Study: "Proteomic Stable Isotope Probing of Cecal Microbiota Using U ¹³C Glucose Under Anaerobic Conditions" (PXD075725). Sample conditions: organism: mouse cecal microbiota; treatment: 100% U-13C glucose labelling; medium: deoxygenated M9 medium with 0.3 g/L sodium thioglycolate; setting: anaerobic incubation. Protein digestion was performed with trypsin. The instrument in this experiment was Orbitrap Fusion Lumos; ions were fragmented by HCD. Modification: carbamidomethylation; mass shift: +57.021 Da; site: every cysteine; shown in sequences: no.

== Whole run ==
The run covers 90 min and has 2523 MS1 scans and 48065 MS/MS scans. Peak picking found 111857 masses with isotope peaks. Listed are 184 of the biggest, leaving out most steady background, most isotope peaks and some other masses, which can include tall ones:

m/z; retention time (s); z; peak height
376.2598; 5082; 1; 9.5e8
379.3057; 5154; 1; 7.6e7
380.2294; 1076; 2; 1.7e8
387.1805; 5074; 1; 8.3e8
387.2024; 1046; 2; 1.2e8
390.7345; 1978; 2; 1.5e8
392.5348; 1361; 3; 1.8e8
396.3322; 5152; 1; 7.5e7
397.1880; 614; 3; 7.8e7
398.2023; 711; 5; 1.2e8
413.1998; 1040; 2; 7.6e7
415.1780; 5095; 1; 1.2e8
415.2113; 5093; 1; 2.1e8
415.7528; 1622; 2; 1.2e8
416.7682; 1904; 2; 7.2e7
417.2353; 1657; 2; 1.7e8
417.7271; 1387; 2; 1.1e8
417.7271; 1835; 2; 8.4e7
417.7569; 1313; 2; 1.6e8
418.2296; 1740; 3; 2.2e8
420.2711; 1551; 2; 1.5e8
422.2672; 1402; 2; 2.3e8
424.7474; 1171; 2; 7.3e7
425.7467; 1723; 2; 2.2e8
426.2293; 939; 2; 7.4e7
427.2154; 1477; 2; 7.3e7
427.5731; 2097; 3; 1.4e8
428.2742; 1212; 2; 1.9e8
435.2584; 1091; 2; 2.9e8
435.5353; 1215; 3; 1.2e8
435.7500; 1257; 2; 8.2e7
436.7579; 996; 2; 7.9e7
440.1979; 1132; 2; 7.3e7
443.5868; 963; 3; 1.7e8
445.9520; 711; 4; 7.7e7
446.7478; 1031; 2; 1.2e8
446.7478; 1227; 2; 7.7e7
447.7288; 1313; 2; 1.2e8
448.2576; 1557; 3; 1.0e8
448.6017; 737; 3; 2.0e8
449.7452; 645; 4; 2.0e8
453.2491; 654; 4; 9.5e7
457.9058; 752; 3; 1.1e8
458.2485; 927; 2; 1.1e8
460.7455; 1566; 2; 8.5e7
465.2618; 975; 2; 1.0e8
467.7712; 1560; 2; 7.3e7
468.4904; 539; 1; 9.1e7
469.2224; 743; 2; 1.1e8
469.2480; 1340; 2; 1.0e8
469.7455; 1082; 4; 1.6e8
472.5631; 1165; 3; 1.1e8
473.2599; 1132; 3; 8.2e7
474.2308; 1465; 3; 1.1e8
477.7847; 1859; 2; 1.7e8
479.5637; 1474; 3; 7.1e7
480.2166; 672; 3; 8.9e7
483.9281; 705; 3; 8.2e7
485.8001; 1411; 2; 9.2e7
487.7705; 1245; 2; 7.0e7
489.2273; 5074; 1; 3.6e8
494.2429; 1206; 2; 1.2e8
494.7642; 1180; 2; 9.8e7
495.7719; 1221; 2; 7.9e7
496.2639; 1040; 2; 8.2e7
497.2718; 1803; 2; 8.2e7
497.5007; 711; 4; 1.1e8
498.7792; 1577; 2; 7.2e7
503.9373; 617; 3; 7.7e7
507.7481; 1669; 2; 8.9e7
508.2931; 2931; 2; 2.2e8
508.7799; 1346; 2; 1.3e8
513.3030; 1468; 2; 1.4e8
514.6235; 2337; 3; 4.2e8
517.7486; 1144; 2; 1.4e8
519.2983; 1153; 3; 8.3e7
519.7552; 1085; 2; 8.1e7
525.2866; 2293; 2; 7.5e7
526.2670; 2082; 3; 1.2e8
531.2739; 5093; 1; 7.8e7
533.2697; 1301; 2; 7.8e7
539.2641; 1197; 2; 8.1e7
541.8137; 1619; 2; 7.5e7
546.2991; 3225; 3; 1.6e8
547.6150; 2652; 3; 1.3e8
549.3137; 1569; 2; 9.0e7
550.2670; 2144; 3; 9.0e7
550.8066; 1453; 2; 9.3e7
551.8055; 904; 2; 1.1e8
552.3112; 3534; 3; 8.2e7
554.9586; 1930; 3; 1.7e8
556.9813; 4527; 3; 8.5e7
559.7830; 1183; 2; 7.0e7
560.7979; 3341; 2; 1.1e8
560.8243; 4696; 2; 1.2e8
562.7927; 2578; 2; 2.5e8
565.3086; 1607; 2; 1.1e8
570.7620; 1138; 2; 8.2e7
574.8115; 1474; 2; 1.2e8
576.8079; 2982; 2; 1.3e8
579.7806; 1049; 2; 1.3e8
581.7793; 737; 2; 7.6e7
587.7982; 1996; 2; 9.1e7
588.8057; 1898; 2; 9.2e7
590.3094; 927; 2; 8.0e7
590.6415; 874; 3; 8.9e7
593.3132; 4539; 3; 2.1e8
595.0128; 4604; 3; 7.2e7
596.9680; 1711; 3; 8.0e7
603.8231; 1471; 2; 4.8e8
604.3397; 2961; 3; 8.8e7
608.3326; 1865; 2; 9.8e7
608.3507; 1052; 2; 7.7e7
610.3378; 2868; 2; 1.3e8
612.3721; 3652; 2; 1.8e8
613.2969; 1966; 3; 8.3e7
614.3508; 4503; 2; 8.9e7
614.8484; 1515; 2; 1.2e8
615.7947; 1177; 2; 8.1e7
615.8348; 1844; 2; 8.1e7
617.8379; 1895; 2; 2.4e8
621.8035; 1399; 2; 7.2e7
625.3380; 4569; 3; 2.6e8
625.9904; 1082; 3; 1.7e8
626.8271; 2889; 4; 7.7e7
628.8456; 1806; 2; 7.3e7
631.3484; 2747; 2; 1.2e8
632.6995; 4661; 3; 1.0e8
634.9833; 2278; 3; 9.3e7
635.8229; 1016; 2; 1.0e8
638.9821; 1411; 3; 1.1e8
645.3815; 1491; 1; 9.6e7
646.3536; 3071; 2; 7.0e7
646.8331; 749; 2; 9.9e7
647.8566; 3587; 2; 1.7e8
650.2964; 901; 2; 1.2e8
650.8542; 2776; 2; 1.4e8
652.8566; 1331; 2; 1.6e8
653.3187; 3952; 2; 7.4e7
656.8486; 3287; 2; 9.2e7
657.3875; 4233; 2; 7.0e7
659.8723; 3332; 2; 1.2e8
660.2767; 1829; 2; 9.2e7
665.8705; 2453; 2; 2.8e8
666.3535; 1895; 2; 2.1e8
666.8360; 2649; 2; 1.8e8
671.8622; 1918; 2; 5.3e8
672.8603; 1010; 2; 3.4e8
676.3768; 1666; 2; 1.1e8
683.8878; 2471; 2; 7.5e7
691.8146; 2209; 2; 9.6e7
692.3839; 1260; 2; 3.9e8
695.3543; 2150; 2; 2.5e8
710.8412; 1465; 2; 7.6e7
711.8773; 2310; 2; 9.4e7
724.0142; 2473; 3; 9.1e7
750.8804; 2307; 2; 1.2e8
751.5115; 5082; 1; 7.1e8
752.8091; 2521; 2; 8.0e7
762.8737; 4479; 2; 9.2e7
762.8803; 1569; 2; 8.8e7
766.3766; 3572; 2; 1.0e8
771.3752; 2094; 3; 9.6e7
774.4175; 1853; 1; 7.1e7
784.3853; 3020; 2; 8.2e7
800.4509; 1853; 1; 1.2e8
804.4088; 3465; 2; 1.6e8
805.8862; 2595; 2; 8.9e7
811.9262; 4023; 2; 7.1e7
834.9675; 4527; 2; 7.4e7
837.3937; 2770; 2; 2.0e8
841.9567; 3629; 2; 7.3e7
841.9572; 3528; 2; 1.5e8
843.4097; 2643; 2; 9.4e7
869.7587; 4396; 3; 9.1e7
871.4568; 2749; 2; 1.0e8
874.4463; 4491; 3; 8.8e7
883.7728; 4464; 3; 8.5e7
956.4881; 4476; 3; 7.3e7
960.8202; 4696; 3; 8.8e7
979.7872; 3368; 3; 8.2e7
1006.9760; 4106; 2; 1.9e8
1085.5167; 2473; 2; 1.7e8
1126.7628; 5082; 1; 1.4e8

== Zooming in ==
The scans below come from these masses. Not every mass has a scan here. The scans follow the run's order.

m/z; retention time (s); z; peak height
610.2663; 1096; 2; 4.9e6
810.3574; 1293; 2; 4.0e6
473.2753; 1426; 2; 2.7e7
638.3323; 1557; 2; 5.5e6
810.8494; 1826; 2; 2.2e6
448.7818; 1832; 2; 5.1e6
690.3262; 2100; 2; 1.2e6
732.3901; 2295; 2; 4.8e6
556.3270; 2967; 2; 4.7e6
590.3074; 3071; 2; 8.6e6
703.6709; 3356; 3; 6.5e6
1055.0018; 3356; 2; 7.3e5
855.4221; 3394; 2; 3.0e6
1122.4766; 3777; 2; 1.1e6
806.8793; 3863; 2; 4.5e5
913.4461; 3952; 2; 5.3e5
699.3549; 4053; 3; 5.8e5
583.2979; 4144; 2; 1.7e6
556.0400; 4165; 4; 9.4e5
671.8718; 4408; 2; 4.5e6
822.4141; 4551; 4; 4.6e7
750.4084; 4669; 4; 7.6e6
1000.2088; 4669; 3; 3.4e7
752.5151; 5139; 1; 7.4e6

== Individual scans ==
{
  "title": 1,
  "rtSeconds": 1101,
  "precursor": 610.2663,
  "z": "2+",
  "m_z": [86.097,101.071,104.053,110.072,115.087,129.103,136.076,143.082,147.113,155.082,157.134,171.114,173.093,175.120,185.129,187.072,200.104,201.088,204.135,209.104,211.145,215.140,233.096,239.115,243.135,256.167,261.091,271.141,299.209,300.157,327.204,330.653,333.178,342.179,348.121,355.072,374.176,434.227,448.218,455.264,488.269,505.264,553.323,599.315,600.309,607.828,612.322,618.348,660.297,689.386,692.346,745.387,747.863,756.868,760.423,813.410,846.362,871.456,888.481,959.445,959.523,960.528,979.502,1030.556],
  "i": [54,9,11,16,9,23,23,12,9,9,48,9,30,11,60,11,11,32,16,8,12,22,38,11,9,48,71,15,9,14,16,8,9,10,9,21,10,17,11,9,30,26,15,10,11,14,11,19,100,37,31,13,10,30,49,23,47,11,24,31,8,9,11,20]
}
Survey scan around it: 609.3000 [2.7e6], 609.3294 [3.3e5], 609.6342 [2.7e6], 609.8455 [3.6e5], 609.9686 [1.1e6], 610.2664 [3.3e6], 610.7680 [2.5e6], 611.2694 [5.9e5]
Explained peaks: 175.120 y1, 448.218 y4, 660.297 y6, 330.653 y6^2, 846.362 y8, 959.445 y9, 261.091 b2, 374.176 b3, 233.096 a2, 300.157 int. ELG, 86.097 immonium L/I, 104.053 immonium M
Best candidate: MELGEPDESGR (firm)

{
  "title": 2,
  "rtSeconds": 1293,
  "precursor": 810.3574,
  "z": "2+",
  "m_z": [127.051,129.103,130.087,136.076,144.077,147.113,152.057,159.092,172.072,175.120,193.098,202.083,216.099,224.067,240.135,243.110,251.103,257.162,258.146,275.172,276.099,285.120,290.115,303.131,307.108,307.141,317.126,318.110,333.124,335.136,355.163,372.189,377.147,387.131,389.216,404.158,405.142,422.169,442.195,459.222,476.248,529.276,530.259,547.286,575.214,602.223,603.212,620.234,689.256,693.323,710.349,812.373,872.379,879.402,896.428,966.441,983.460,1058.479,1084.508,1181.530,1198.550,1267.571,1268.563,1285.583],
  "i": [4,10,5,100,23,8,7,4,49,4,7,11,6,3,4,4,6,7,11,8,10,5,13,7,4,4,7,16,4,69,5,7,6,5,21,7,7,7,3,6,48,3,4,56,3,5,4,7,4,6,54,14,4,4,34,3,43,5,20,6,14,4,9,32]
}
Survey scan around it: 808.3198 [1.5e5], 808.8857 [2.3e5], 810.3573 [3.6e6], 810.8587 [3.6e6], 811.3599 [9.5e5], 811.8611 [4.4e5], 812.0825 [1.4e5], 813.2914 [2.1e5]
Explained peaks: 147.113 y1, 275.172 y2, 389.216 y3, 476.248 y4, 547.286 y5, 710.349 y6, 896.428 y7, 983.460 y8, 1084.508 y9, 1198.550 y10, 1285.583 y11, 172.072 b2, 335.136 b3, 422.169 b4, 129.103 y1-H2O, 130.087 y1-NH3, 257.162 y2-H2O, 258.146 y2-NH3, 372.189 y3-NH3, 459.222 y4-NH3, 529.276 y5-H2O, 530.259 y5-NH3, 693.323 y6-NH3, 879.402 y7-NH3, 966.441 y8-NH3, 1181.530 y10-NH3, 1267.571 y11-H2O, 1268.563 y11-NH3, 317.126 b3-H2O, 318.110 b3-NH3, 404.158 b4-H2O, 405.142 b4-NH3, 620.234 b6-NH3, 144.077 a2, 307.141 a3, 202.083 int. SN, 216.099 int. NT, 243.110 int. NQ, 251.103 int. YS, 285.120 int. SNT-H2O, 303.131 int. SNT, 136.076 immonium Y, 159.092 immonium W
Best candidate: NGYSNTSWYASNQK (firm)

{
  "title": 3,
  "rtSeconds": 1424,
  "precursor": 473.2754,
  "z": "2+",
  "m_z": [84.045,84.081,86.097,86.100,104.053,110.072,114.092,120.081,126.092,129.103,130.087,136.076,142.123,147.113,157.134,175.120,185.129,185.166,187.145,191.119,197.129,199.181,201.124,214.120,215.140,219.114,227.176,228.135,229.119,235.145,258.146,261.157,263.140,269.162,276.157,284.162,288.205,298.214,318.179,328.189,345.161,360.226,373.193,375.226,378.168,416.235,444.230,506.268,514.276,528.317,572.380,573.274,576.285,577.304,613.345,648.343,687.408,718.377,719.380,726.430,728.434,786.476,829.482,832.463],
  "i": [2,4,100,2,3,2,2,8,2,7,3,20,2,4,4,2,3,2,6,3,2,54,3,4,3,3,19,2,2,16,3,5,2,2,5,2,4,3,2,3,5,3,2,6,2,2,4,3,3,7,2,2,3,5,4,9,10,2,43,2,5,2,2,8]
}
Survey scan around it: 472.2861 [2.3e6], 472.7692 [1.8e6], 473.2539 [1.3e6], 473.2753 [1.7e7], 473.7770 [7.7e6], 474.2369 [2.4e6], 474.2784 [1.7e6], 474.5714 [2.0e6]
Explained peaks: 147.113 y1, 276.157 y2, 375.226 y3, 506.268 y4, 577.304 y5, 648.343 y6, 719.380 y7, 832.463 y8, 227.176 b2, 298.214 b3, 129.103 y1-H2O, 130.087 y1-NH3, 258.146 y2-H2O, 199.181 a2, 157.134 int. LA-CO, 185.129 int. LA, 201.124 int. VE-CO, 214.120 int. AAA, 229.119 int. VE, 345.161 int. AAAM, 373.193 int. AAMV, 84.045 immonium E-H2O, 84.081 immonium K-NH3, 86.097 immonium L/I, 104.053 immonium M
Best candidate: ILAAAMVEK (firm)

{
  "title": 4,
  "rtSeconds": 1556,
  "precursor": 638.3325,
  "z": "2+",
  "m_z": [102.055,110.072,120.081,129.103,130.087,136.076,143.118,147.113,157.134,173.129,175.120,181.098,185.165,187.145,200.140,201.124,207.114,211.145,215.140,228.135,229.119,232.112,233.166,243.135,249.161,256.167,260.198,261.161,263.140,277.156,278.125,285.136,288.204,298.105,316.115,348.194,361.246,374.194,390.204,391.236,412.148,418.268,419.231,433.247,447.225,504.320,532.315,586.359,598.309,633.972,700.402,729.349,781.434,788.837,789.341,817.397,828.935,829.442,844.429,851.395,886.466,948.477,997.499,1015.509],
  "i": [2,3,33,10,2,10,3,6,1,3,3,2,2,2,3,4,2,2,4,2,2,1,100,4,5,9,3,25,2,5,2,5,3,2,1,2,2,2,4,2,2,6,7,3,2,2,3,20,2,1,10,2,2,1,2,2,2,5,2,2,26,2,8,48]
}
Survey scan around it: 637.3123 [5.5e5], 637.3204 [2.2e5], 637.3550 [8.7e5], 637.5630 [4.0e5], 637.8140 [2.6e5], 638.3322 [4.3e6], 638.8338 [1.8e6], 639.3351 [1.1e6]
Explained peaks: no assignments
Best candidate: not identified

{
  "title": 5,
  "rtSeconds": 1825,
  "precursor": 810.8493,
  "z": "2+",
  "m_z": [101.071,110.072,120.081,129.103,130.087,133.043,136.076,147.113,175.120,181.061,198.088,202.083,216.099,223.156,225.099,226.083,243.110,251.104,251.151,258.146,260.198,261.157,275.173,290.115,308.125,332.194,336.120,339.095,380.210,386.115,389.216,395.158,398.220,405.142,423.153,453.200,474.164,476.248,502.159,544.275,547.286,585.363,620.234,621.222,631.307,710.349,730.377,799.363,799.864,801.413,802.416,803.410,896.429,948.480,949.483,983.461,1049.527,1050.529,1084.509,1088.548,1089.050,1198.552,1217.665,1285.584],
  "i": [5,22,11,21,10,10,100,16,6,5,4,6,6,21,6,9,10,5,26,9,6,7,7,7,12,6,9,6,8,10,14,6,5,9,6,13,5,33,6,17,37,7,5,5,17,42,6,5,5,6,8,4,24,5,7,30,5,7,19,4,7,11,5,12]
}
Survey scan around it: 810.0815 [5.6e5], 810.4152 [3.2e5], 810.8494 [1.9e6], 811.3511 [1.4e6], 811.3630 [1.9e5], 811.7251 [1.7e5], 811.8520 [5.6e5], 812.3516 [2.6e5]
Against scan 2, this peptide measures about 0.98 Da heavier. Recurring here: that scan's y4, y5, y6, y7, y8, y9, y10 and y11. Shifted by that mass: scan 2's b3 to 336.120, b4 to 423.153.
Explained peaks: 147.113 y1, 275.173 y2, 389.216 y3, 476.248 y4, 547.286 y5, 710.349 y6, 896.429 y7, 983.461 y8, 1084.509 y9, 1198.552 y10, 1285.584 y11, 336.120 b3, 423.153 b4, 129.103 y1-H2O, 130.087 y1-NH3, 258.146 y2-NH3, 405.142 b4-H2O, 620.234 b6-H2O, 621.222 b6-NH3, 308.125 a3, 395.158 a4, 198.088 int. NT-H2O, 202.083 int. SN, 216.099 int. NT, 243.110 int. NQ, 251.104 int. YS, 101.071 immonium Q, 136.076 immonium Y
Best candidate: N(deam)GYSNTSWYASNQK (firm)

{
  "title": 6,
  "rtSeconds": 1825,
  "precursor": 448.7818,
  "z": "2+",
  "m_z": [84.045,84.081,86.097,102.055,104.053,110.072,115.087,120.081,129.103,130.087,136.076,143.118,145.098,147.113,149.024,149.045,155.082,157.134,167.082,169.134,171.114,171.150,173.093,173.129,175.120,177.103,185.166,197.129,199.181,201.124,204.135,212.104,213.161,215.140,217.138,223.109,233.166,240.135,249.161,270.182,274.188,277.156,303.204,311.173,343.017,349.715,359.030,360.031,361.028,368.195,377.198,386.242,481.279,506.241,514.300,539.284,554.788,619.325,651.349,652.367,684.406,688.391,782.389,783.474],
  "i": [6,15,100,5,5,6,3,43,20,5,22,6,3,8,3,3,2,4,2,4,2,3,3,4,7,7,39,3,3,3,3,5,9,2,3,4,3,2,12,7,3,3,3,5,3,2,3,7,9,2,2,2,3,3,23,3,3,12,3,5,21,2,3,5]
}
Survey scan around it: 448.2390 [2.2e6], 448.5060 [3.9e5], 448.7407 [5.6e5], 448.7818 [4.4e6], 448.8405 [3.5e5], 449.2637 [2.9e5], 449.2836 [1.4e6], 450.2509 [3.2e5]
Explained peaks: 147.113 y1, 204.135 y2, 303.204 y3, 514.300 y5, 684.406 y7, 783.474 y8, 213.161 b2, 270.182 b3, 129.103 y1-H2O, 130.087 y1-NH3, 185.166 a2, 143.118 int. GL-CO, 171.114 int. GL, 212.104 int. PN, 311.173 int. PNV, 368.195 int. PNVG, 84.081 immonium K-NH3, 86.097 immonium L/I
Best candidate: IVGLPNVGK (tentative); IVGIPNVGK (tentative)
The sequence fits with Ile and with Leu.

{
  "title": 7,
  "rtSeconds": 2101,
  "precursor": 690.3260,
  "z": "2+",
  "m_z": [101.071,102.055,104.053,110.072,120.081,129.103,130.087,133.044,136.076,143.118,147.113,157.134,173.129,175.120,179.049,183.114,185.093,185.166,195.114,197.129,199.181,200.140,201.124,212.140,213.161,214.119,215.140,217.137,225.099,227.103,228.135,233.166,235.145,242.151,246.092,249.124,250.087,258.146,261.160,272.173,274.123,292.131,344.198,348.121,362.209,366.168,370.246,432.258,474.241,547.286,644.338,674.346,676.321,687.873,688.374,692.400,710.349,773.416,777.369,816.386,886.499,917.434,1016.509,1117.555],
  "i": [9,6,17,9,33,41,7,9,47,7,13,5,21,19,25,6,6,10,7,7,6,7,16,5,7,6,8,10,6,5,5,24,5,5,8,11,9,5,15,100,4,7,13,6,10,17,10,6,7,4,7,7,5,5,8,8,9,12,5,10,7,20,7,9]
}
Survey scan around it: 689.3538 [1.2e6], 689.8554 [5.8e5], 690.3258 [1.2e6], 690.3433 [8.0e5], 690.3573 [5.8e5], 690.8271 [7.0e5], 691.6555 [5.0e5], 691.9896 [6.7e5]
Explained peaks: 179.049 y1, 250.087 y2, 370.246 b3, 1016.509 b8, 101.071 immonium Q, 102.055 immonium E, 120.081 immonium F, 133.044 immonium C(cam)
Best candidate: KIQPICFENAC (tentative)

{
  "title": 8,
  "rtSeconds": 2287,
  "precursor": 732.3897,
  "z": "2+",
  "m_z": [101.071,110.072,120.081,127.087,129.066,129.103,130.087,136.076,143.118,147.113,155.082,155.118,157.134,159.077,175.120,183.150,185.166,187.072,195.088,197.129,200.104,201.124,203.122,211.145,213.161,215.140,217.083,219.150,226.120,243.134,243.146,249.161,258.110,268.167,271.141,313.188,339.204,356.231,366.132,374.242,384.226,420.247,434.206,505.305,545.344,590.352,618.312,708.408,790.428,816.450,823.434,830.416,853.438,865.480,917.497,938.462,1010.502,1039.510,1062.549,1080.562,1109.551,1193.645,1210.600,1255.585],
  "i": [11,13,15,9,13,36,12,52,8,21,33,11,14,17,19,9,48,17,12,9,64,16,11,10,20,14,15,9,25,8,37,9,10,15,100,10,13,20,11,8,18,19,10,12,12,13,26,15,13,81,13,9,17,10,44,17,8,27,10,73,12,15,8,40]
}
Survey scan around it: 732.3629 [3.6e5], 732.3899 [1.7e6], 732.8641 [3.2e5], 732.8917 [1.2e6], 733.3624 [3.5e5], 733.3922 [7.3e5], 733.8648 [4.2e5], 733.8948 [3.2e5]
Explained peaks: 147.113 y1, 420.247 y4, 590.352 y6, 816.450 y8, 917.497 y9, 1080.562 y10, 1193.645 y11, 129.066 b2, 200.104 b3, 271.141 b4, 384.226 b5, 129.103 y1-H2O, 130.087 y1-NH3, 1062.549 y10-H2O, 101.071 a2, 243.146 a4, 356.231 a5, 159.077 int. EG-CO, 187.072 int. EG, 201.124 int. IS, 136.076 immonium Y
Best candidate: GAAAIYTPEGISSVK (firm)

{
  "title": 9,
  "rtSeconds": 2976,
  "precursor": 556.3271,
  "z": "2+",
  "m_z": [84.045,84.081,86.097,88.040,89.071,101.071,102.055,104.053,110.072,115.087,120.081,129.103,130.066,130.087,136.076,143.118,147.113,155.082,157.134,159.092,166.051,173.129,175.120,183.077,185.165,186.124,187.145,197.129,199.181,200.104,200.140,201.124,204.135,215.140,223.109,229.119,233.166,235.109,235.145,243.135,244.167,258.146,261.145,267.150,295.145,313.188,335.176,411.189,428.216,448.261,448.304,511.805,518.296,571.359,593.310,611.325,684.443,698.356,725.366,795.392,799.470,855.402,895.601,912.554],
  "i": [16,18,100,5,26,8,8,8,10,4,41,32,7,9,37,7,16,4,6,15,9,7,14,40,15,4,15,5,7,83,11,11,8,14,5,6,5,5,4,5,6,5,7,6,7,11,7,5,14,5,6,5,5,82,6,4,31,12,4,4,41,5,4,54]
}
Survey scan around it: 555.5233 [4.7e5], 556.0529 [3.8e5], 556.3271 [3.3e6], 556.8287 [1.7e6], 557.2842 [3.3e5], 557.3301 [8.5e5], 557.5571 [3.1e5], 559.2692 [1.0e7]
Explained peaks: 175.120 y1, 571.359 y5, 684.443 y6, 799.470 y7, 912.554 y8, 200.104 b2, 313.188 b3, 428.216 b4, 511.805 y9-H2O^2, 183.077 b2-NH3, 411.189 b4-NH3, 173.129 int. SI-CO, 201.124 int. SI, 229.119 int. LD, 84.045 immonium Q-NH3, 86.097 immonium L/I, 88.040 immonium D, 101.071 immonium Q
Best candidate: AQLDIPSIVR (firm)

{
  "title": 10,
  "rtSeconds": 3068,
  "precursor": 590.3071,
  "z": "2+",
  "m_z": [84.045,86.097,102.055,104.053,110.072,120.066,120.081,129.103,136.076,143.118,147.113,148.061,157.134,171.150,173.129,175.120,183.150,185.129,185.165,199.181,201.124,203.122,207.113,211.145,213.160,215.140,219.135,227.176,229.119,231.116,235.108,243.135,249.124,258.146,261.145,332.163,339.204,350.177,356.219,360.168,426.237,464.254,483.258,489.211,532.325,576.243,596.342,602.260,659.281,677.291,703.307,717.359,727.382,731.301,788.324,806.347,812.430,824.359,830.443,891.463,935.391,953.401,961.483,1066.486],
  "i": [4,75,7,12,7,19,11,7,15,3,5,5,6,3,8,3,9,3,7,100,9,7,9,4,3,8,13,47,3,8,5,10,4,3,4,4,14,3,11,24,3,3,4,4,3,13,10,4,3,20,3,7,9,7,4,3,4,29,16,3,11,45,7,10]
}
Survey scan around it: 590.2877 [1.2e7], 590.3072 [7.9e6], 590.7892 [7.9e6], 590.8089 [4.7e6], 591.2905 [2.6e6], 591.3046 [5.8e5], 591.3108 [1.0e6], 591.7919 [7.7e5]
Explained peaks: 120.066 y1, 219.135 y2, 350.177 y3, 235.108 b2, 332.163 b3, 717.359 b7, 830.443 b8, 961.483 b9, 102.055 y1-H2O, 201.124 y2-H2O, 812.430 b8-H2O, 207.113 a2, 258.146 int. SGI, 339.204 int. PIQ, 426.237 int. PIQS, 483.258 int. PIQSG, 596.342 int. PIQSGI, 84.045 immonium Q-NH3, 86.097 immonium L/I, 104.053 immonium M, 136.076 immonium Y
Best candidate: YAPIQSGIMVT (firm)

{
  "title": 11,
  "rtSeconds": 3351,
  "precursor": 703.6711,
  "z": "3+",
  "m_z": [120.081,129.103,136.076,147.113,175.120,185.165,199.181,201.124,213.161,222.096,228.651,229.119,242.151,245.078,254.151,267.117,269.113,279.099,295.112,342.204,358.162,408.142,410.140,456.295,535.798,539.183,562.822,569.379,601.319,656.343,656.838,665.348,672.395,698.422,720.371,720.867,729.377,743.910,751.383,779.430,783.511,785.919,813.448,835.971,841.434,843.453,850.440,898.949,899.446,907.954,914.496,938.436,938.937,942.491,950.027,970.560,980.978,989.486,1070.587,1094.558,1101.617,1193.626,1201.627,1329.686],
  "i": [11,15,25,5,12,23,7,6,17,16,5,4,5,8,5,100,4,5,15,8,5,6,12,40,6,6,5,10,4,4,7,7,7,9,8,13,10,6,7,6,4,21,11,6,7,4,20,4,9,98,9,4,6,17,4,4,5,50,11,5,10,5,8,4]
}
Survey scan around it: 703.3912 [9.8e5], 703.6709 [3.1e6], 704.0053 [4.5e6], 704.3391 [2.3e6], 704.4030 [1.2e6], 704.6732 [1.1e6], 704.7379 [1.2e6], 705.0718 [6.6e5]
Explained peaks: 175.120 y1, 456.295 y4, 228.651 y4^2, 569.379 y5, 698.422 y6, 813.448 y7, 942.491 y8, 1070.587 y9, 535.798 y9^2, 1201.627 y10, 601.319 y10^2, 1329.686 y11, 665.348 y11^2, 729.377 y12^2, 785.919 y13^2, 850.440 y14^2, 907.954 y15^2, 989.486 y16^2, 295.112 b2, 410.140 b3, 539.183 b4, 656.343 y11-H2O^2, 656.838 y11-NH3^2, 720.371 y12-H2O^2, 720.867 y12-NH3^2, 841.434 y14-H2O^2, 898.949 y15-H2O^2, 899.446 y15-NH3^2, 980.978 y16-NH3^2, 267.117 a2, 242.151 int. LQ, 245.078 int. DE, 279.099 int. YD, 358.162 int. DEL, 408.142 int. YDE, 136.076 immonium Y
Best candidate: MYDELQQMKEDELPAIR (firm)

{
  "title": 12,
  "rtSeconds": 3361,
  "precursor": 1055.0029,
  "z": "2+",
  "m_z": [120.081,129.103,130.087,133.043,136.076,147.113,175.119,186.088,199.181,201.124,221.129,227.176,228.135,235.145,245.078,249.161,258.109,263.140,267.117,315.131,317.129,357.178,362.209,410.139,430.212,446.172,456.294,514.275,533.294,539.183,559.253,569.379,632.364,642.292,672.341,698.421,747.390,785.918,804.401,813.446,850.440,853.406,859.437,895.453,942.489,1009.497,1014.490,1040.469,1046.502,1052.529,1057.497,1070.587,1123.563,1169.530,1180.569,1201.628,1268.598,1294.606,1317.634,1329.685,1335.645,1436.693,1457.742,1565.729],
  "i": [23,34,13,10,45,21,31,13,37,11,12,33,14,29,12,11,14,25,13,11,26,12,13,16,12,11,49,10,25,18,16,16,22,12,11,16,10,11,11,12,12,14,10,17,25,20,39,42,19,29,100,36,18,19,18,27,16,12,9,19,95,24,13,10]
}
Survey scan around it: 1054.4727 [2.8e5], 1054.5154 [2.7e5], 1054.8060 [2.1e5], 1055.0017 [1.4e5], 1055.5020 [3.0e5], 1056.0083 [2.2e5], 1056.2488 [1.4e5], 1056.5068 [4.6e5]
Same neutral mass as scan 11, in a different charge state and at about the same time. Recurring here: that scan's y6, y7, y8, y9, y10, y11, y13^2 and y14^2.
Explained peaks: 175.119 y1, 456.294 y4, 569.379 y5, 698.421 y6, 813.446 y7, 942.489 y8, 1070.587 y9, 1201.628 y10, 1329.685 y11, 1457.742 y12, 785.918 y13^2, 850.440 y14^2, 410.139 b3, 539.183 b4, 267.117 a2, 1046.502 parent-NH3^2, 136.076 immonium Y
Best candidate: MYDELQQMKEDELPAIR (firm)

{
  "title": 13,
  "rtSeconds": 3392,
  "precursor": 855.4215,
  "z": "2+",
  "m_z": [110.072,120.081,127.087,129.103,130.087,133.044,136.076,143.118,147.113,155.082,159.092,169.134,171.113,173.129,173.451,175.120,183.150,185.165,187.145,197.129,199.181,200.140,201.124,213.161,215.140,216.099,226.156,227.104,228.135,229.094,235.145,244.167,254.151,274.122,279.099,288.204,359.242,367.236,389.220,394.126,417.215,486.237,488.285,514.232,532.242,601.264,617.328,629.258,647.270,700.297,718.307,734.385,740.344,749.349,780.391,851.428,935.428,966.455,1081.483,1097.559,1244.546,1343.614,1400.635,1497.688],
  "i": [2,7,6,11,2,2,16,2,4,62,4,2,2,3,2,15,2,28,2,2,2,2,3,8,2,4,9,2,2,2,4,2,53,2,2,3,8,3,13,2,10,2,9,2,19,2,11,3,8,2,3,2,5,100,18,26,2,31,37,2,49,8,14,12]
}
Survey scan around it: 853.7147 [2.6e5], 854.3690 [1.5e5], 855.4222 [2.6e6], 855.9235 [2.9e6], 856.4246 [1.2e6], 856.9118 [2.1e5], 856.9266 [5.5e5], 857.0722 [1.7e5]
Explained peaks: 175.120 y1, 288.204 y2, 359.242 y3, 488.285 y4, 617.328 y5, 780.391 y6, 851.428 y7, 966.455 y8, 1081.483 y9, 1244.546 y10, 1343.614 y11, 1400.635 y12, 1497.688 y13, 749.349 y13^2, 213.161 b2, 367.236 b4, 417.215 y7-H2O^2, 532.242 y9-H2O^2, 740.344 y13-H2O^2, 185.165 a2, 127.087 int. PG-CO, 155.082 int. PG, 169.134 int. VP-CO, 197.129 int. VP, 254.151 int. VPG, 279.099 int. YD, 394.126 int. YDD, 647.270 int. PGVYDD, 136.076 immonium Y
Best candidate: LVPGVYDDAYEEALR (firm)

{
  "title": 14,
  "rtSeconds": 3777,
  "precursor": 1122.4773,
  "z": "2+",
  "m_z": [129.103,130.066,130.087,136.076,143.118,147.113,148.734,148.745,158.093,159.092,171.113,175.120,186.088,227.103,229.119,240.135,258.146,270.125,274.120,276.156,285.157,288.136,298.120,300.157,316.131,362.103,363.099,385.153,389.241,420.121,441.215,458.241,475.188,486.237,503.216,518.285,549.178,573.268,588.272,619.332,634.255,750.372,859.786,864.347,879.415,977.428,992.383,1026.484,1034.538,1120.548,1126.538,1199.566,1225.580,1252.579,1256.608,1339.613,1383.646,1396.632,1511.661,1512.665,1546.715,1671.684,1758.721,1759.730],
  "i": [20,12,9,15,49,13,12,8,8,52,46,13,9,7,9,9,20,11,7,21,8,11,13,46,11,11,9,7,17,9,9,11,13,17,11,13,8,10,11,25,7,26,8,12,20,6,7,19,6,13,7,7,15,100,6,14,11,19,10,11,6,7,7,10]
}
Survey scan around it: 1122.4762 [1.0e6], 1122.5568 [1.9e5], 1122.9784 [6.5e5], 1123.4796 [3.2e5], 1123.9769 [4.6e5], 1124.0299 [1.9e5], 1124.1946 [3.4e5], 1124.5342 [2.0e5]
Explained peaks: 147.113 y1, 276.156 y2, 389.241 y3, 518.285 y4, 619.332 y5, 750.372 y6, 879.415 y7, 1026.484 y8, 1252.579 y10, 1339.613 y11, 1396.632 y12, 1511.661 y13, 1671.684 y14, 1758.721 y15, 171.113 b2, 300.157 b3, 486.237 b4, 573.268 b5, 992.383 b9, 129.103 y1-H2O, 130.087 y1-NH3, 258.146 y2-H2O, 143.118 a2, 458.241 a4, 227.103 int. PE, 229.119 int. VE, 274.120 int. WS, 288.136 int. EW-CO, 298.120 int. EW-H2O, 316.131 int. EW, 363.099 int. SCD, 420.121 int. SCDG, 503.216 int. PEFE, 549.178 int. WSCD, 634.255 int. PEFEM, 159.092 immonium W, 1512.665 y13 iso1, 1759.730 y15 iso1
Best candidate: AVEWSCDGSPEFEMTEIEK (firm)

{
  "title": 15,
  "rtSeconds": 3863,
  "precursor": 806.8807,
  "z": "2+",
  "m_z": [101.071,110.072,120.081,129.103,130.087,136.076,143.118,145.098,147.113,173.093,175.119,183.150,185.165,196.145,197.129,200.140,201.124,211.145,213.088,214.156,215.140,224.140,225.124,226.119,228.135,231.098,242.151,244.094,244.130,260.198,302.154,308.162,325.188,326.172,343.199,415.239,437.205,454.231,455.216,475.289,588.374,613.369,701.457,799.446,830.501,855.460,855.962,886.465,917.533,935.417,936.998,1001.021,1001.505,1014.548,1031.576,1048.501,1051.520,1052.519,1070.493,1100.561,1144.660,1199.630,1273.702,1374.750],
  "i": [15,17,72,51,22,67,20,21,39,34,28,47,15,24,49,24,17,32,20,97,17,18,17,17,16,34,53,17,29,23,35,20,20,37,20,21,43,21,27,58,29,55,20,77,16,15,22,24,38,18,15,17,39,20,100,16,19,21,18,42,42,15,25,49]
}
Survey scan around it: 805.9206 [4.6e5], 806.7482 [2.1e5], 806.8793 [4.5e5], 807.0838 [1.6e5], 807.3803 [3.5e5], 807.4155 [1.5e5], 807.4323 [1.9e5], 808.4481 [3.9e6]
Explained peaks: 147.113 y1, 935.417 y8, 1048.501 y9, 173.093 b2, 244.130 b3, 129.103 y1-H2O, 130.087 y1-NH3, 200.140 y2-H2O, 201.124 y2-NH3, 226.119 b3-H2O, 145.098 a2, 136.076 immonium Y
Best candidate: TAASAYINDIMDEAK (fair)

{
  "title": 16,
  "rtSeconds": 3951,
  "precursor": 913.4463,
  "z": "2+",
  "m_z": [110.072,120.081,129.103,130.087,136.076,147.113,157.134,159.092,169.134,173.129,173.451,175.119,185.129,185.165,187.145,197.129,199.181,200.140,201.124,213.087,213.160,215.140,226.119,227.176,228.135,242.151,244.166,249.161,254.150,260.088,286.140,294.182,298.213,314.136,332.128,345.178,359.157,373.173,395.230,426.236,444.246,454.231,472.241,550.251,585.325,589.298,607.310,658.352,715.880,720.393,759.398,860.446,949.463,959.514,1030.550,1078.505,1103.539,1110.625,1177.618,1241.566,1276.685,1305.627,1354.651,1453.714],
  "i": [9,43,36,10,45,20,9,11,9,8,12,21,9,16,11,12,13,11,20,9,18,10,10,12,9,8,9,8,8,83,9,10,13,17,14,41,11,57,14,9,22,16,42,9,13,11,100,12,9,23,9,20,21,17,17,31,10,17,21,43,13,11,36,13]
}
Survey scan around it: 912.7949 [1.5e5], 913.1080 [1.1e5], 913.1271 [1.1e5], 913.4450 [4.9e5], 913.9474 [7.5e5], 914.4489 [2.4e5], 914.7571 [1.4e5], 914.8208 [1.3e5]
Explained peaks: 147.113 y1, 294.182 y2, 395.230 y3, 607.310 y5, 720.393 y6, 949.463 y8, 1078.505 y9, 1241.566 y10, 1354.651 y11, 1453.714 y12, 260.088 b3, 373.173 b4, 472.241 b5, 585.325 b6, 129.103 y1-H2O, 130.087 y1-NH3, 589.298 y5-H2O, 454.231 b5-H2O, 345.178 a4, 444.246 a5, 185.165 int. IV-CO, 213.087 int. PD, 213.160 int. IV, 286.140 int. GDI, 314.136 int. PDT, 120.081 immonium F, 136.076 immonium Y
Best candidate: SGDIVLYENDLPDTFK (firm)
Probably co-isolated: ADTYVVFAVTTPDIGTR [z=2] - 175.119 y1, 550.251 b5, 658.352 y6, 759.398 y7, 860.446 y8, 959.514 y9, 1030.550 y10, 1177.618 y11, 1276.685 y12

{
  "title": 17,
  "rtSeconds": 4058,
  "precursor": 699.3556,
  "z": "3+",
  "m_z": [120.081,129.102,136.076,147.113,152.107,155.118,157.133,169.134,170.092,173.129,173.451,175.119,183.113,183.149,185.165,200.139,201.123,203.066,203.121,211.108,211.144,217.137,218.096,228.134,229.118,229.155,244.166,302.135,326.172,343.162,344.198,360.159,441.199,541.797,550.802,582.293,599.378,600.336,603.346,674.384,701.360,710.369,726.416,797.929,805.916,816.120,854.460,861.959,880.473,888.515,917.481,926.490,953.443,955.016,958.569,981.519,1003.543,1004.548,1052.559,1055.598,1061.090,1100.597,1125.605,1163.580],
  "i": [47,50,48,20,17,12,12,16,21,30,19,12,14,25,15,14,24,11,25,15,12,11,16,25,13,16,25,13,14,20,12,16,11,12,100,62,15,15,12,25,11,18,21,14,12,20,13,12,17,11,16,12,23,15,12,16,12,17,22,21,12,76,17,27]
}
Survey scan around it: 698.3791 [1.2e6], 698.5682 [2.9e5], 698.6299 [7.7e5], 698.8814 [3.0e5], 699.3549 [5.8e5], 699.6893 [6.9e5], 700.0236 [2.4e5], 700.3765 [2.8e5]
Explained peaks: 147.113 y1, 244.166 y2, 1125.605 y10, 797.929 y15^2, 861.959 y16^2, 129.102 y1-H2O, 917.481 y17-NH3^2, 953.443 b9-H2O, 218.096 a2, 136.076 immonium Y
Best candidate: NMQQAAIDVMTTYSGLKPK (good)

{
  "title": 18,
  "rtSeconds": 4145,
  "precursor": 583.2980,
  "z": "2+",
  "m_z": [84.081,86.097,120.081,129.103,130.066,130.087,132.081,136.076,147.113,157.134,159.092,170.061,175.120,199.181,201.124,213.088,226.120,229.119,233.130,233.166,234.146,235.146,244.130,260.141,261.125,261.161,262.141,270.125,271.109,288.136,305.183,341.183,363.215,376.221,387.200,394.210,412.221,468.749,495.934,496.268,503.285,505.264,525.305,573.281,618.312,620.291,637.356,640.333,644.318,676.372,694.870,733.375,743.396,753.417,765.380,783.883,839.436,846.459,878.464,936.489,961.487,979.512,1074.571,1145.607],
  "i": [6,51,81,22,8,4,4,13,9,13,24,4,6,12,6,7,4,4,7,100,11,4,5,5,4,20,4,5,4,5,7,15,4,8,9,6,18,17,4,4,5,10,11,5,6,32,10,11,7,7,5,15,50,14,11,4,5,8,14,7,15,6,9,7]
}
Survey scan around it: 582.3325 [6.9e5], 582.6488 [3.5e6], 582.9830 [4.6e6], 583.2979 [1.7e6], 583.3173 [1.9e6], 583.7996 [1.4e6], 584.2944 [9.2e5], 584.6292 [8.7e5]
Explained peaks: 147.113 y1, 262.141 y2, 503.285 y4, 618.312 y5, 765.380 y6, 878.464 y7, 979.512 y8, 288.136 b2, 129.103 y1-H2O, 130.087 y1-NH3, 244.130 y2-H2O, 270.125 b2-H2O, 260.141 a2, 84.081 immonium K-NH3, 86.097 immonium L/I, 120.081 immonium F, 159.092 immonium W
Best candidate: WTLFDLQDK (firm)
Probably co-isolated: FLPDKAIDLIDEAASK [z=3] - 234.146 y2, 261.161 b2, 305.183 y3, 376.221 y4, 505.264 y5, 620.291 y6, 733.375 y7, 846.459 y8, 961.487 y9, 1074.571 y10, 1145.607 y11

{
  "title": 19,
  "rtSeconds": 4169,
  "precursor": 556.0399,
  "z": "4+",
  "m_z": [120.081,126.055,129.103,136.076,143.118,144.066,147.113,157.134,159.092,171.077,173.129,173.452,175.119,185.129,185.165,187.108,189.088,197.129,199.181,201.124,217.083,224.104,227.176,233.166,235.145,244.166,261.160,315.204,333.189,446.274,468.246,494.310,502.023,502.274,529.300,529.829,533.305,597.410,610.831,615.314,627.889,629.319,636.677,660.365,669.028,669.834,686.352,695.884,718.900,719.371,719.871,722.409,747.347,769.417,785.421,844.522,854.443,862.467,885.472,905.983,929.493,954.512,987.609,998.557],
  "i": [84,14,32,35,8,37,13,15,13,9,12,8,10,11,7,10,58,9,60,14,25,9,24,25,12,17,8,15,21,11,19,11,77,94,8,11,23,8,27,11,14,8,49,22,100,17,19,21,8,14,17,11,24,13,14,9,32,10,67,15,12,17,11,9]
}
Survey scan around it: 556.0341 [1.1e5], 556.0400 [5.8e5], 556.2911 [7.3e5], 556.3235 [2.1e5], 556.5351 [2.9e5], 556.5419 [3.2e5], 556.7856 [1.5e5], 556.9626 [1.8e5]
Explained peaks: no assignments
Best candidate: none found

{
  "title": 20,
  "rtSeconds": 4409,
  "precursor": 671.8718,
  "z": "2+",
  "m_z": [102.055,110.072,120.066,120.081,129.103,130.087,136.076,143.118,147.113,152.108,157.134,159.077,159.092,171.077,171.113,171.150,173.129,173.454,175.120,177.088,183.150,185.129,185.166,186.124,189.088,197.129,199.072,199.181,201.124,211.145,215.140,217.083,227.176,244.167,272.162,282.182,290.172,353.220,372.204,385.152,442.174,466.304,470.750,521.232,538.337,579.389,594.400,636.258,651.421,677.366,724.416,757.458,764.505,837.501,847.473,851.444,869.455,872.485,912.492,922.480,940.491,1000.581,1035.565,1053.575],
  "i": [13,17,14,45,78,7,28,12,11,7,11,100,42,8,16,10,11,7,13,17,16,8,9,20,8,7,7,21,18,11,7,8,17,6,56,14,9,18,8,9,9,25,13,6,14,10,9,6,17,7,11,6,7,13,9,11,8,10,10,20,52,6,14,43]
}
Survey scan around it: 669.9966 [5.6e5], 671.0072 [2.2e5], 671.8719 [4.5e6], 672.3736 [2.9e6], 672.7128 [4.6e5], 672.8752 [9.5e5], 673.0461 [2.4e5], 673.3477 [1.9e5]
Explained peaks: 120.066 y1, 177.088 y2, 290.172 y3, 217.083 b2, 869.455 b8, 940.491 b9, 470.750 b9^2, 1053.575 b10, 159.077 y2-H2O, 272.162 y3-H2O, 199.072 b2-H2O, 385.152 b3-H2O, 442.174 b4-H2O, 851.444 b8-H2O, 922.480 b9-H2O, 1035.565 b10-H2O, 102.055 a1, 189.088 a2, 912.492 a9, 143.118 int. LG-CO, 157.134 int. LA-CO, 171.113 int. LG, 183.150 int. PL-CO, 185.129 int. LA, 186.124 int. GK, 199.181 int. LL-CO, 211.145 int. PL, 227.176 int. LL, 282.182 int. PLA, 353.220 int. PLAA, 372.204 int. WGK, 466.304 int. PLAAL, 579.389 int. PLAALL, 159.092 immonium W
Best candidate: ESWGKPLAALLGT (firm)

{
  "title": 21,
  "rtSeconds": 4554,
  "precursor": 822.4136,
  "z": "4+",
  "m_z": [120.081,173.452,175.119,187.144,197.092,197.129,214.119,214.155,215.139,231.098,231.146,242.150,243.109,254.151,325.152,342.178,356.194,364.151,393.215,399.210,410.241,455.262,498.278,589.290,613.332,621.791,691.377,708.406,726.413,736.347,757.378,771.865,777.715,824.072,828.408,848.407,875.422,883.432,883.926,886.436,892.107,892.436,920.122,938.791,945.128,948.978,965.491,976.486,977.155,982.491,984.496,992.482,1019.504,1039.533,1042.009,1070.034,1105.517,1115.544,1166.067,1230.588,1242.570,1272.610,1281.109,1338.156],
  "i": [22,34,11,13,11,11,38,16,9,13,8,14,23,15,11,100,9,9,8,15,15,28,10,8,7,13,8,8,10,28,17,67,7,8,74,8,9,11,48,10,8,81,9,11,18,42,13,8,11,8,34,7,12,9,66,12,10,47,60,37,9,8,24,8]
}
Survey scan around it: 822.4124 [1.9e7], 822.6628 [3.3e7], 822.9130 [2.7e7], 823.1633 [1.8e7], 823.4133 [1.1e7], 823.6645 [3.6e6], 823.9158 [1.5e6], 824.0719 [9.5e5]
Explained peaks: 175.119 y1, 399.210 y3, 498.278 y4, 757.378 y6, 828.408 y7, 1105.517 y9, 1242.570 y10, 621.791 y10^2, 736.347 y12^2, 771.865 y13^2, 892.436 y15^2, 948.978 y16^2, 984.496 y17^2, 1042.009 y18^2, 1115.544 y19^2, 1166.067 y20^2, 777.715 y20^3, 1281.109 y22^2, 892.107 y23^3, 982.491 y26^3, 214.119 b2, 342.178 b3, 455.262 b4, 613.332 b6, 726.413 b7, 883.432 y15-H2O^2, 883.926 y15-NH3^2, 1272.610 y22-NH3^2, 197.092 b2-NH3, 325.152 b3-NH3, 708.406 b7-H2O, 1039.533 b10-H2O, 187.144 int. TL-CO, 197.129 int. TL-H2O, 214.155 int. QI-CO, 215.139 int. TL, 231.098 int. SE(me), 242.150 int. QI, 243.109 int. NQ, 356.194 int. NQI, 364.151 int. TFD, 120.081 immonium F
Best candidate: VNQIGTLSE(me)TFDAIQLATQHNYACVVSHR (fair)

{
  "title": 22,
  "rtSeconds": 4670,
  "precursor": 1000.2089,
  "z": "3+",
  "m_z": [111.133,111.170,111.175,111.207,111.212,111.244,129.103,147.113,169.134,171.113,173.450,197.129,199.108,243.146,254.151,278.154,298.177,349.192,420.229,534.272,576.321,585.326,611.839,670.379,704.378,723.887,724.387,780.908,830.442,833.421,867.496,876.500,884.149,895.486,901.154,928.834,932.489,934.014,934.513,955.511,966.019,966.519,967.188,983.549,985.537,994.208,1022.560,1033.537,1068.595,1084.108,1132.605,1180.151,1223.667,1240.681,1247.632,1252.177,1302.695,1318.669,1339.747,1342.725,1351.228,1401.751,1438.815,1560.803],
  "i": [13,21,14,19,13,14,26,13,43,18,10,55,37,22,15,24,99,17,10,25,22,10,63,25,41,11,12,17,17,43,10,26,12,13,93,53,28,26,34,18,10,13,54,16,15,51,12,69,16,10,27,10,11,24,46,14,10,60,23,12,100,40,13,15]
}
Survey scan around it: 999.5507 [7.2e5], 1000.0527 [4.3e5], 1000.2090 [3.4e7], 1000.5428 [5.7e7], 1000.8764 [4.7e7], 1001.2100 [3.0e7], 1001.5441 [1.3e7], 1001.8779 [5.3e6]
Explained peaks: no assignments
Best candidate: unassigned

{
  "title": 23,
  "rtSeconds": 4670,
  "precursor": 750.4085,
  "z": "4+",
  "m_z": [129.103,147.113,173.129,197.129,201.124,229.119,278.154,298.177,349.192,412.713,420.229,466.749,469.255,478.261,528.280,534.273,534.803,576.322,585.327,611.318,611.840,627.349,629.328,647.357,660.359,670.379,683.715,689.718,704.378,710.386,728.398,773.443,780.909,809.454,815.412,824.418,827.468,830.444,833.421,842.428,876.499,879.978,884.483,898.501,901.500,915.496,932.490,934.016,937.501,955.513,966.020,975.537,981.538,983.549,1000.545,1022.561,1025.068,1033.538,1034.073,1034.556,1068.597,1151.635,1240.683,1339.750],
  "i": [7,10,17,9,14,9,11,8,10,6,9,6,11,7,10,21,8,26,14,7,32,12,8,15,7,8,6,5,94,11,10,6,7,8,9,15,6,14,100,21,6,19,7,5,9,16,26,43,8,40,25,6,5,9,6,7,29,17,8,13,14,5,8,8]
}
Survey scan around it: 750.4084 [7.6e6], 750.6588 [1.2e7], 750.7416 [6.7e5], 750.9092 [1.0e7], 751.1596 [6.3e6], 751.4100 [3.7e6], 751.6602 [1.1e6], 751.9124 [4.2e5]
Explained peaks: no assignments
Best candidate: not identified

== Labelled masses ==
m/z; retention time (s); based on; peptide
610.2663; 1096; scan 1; MELGEPDESGR
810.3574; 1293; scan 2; NGYSNTSWYASNQK
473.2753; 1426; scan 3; ILAAAMVEK
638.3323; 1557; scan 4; unassigned
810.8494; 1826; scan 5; N(deam)GYSNTSWYASNQK
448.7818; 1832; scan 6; IVGLPNVGK (I or L uncertain)
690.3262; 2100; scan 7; KIQPICFENAC (uncertain)
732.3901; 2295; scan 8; GAAAIYTPEGISSVK
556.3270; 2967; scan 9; AQLDIPSIVR
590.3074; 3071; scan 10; YAPIQSGIMVT
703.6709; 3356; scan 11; MYDELQQMKEDELPAIR
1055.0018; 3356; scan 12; MYDELQQMKEDELPAIR
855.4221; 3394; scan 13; LVPGVYDDAYEEALR
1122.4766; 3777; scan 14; AVEWSCDGSPEFEMTEIEK
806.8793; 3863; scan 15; TAASAYINDIMDEAK (uncertain)
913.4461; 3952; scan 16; SGDIVLYENDLPDTFK
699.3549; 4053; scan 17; NMQQAAIDVMTTYSGLKPK
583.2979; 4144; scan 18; WTLFDLQDK
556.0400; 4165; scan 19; unassigned
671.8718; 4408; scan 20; ESWGKPLAALLGT
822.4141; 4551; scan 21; VNQIGTLSE(me)TFDAIQLATQHNYACVVSHR (uncertain)
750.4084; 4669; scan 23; unassigned
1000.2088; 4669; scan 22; unassigned
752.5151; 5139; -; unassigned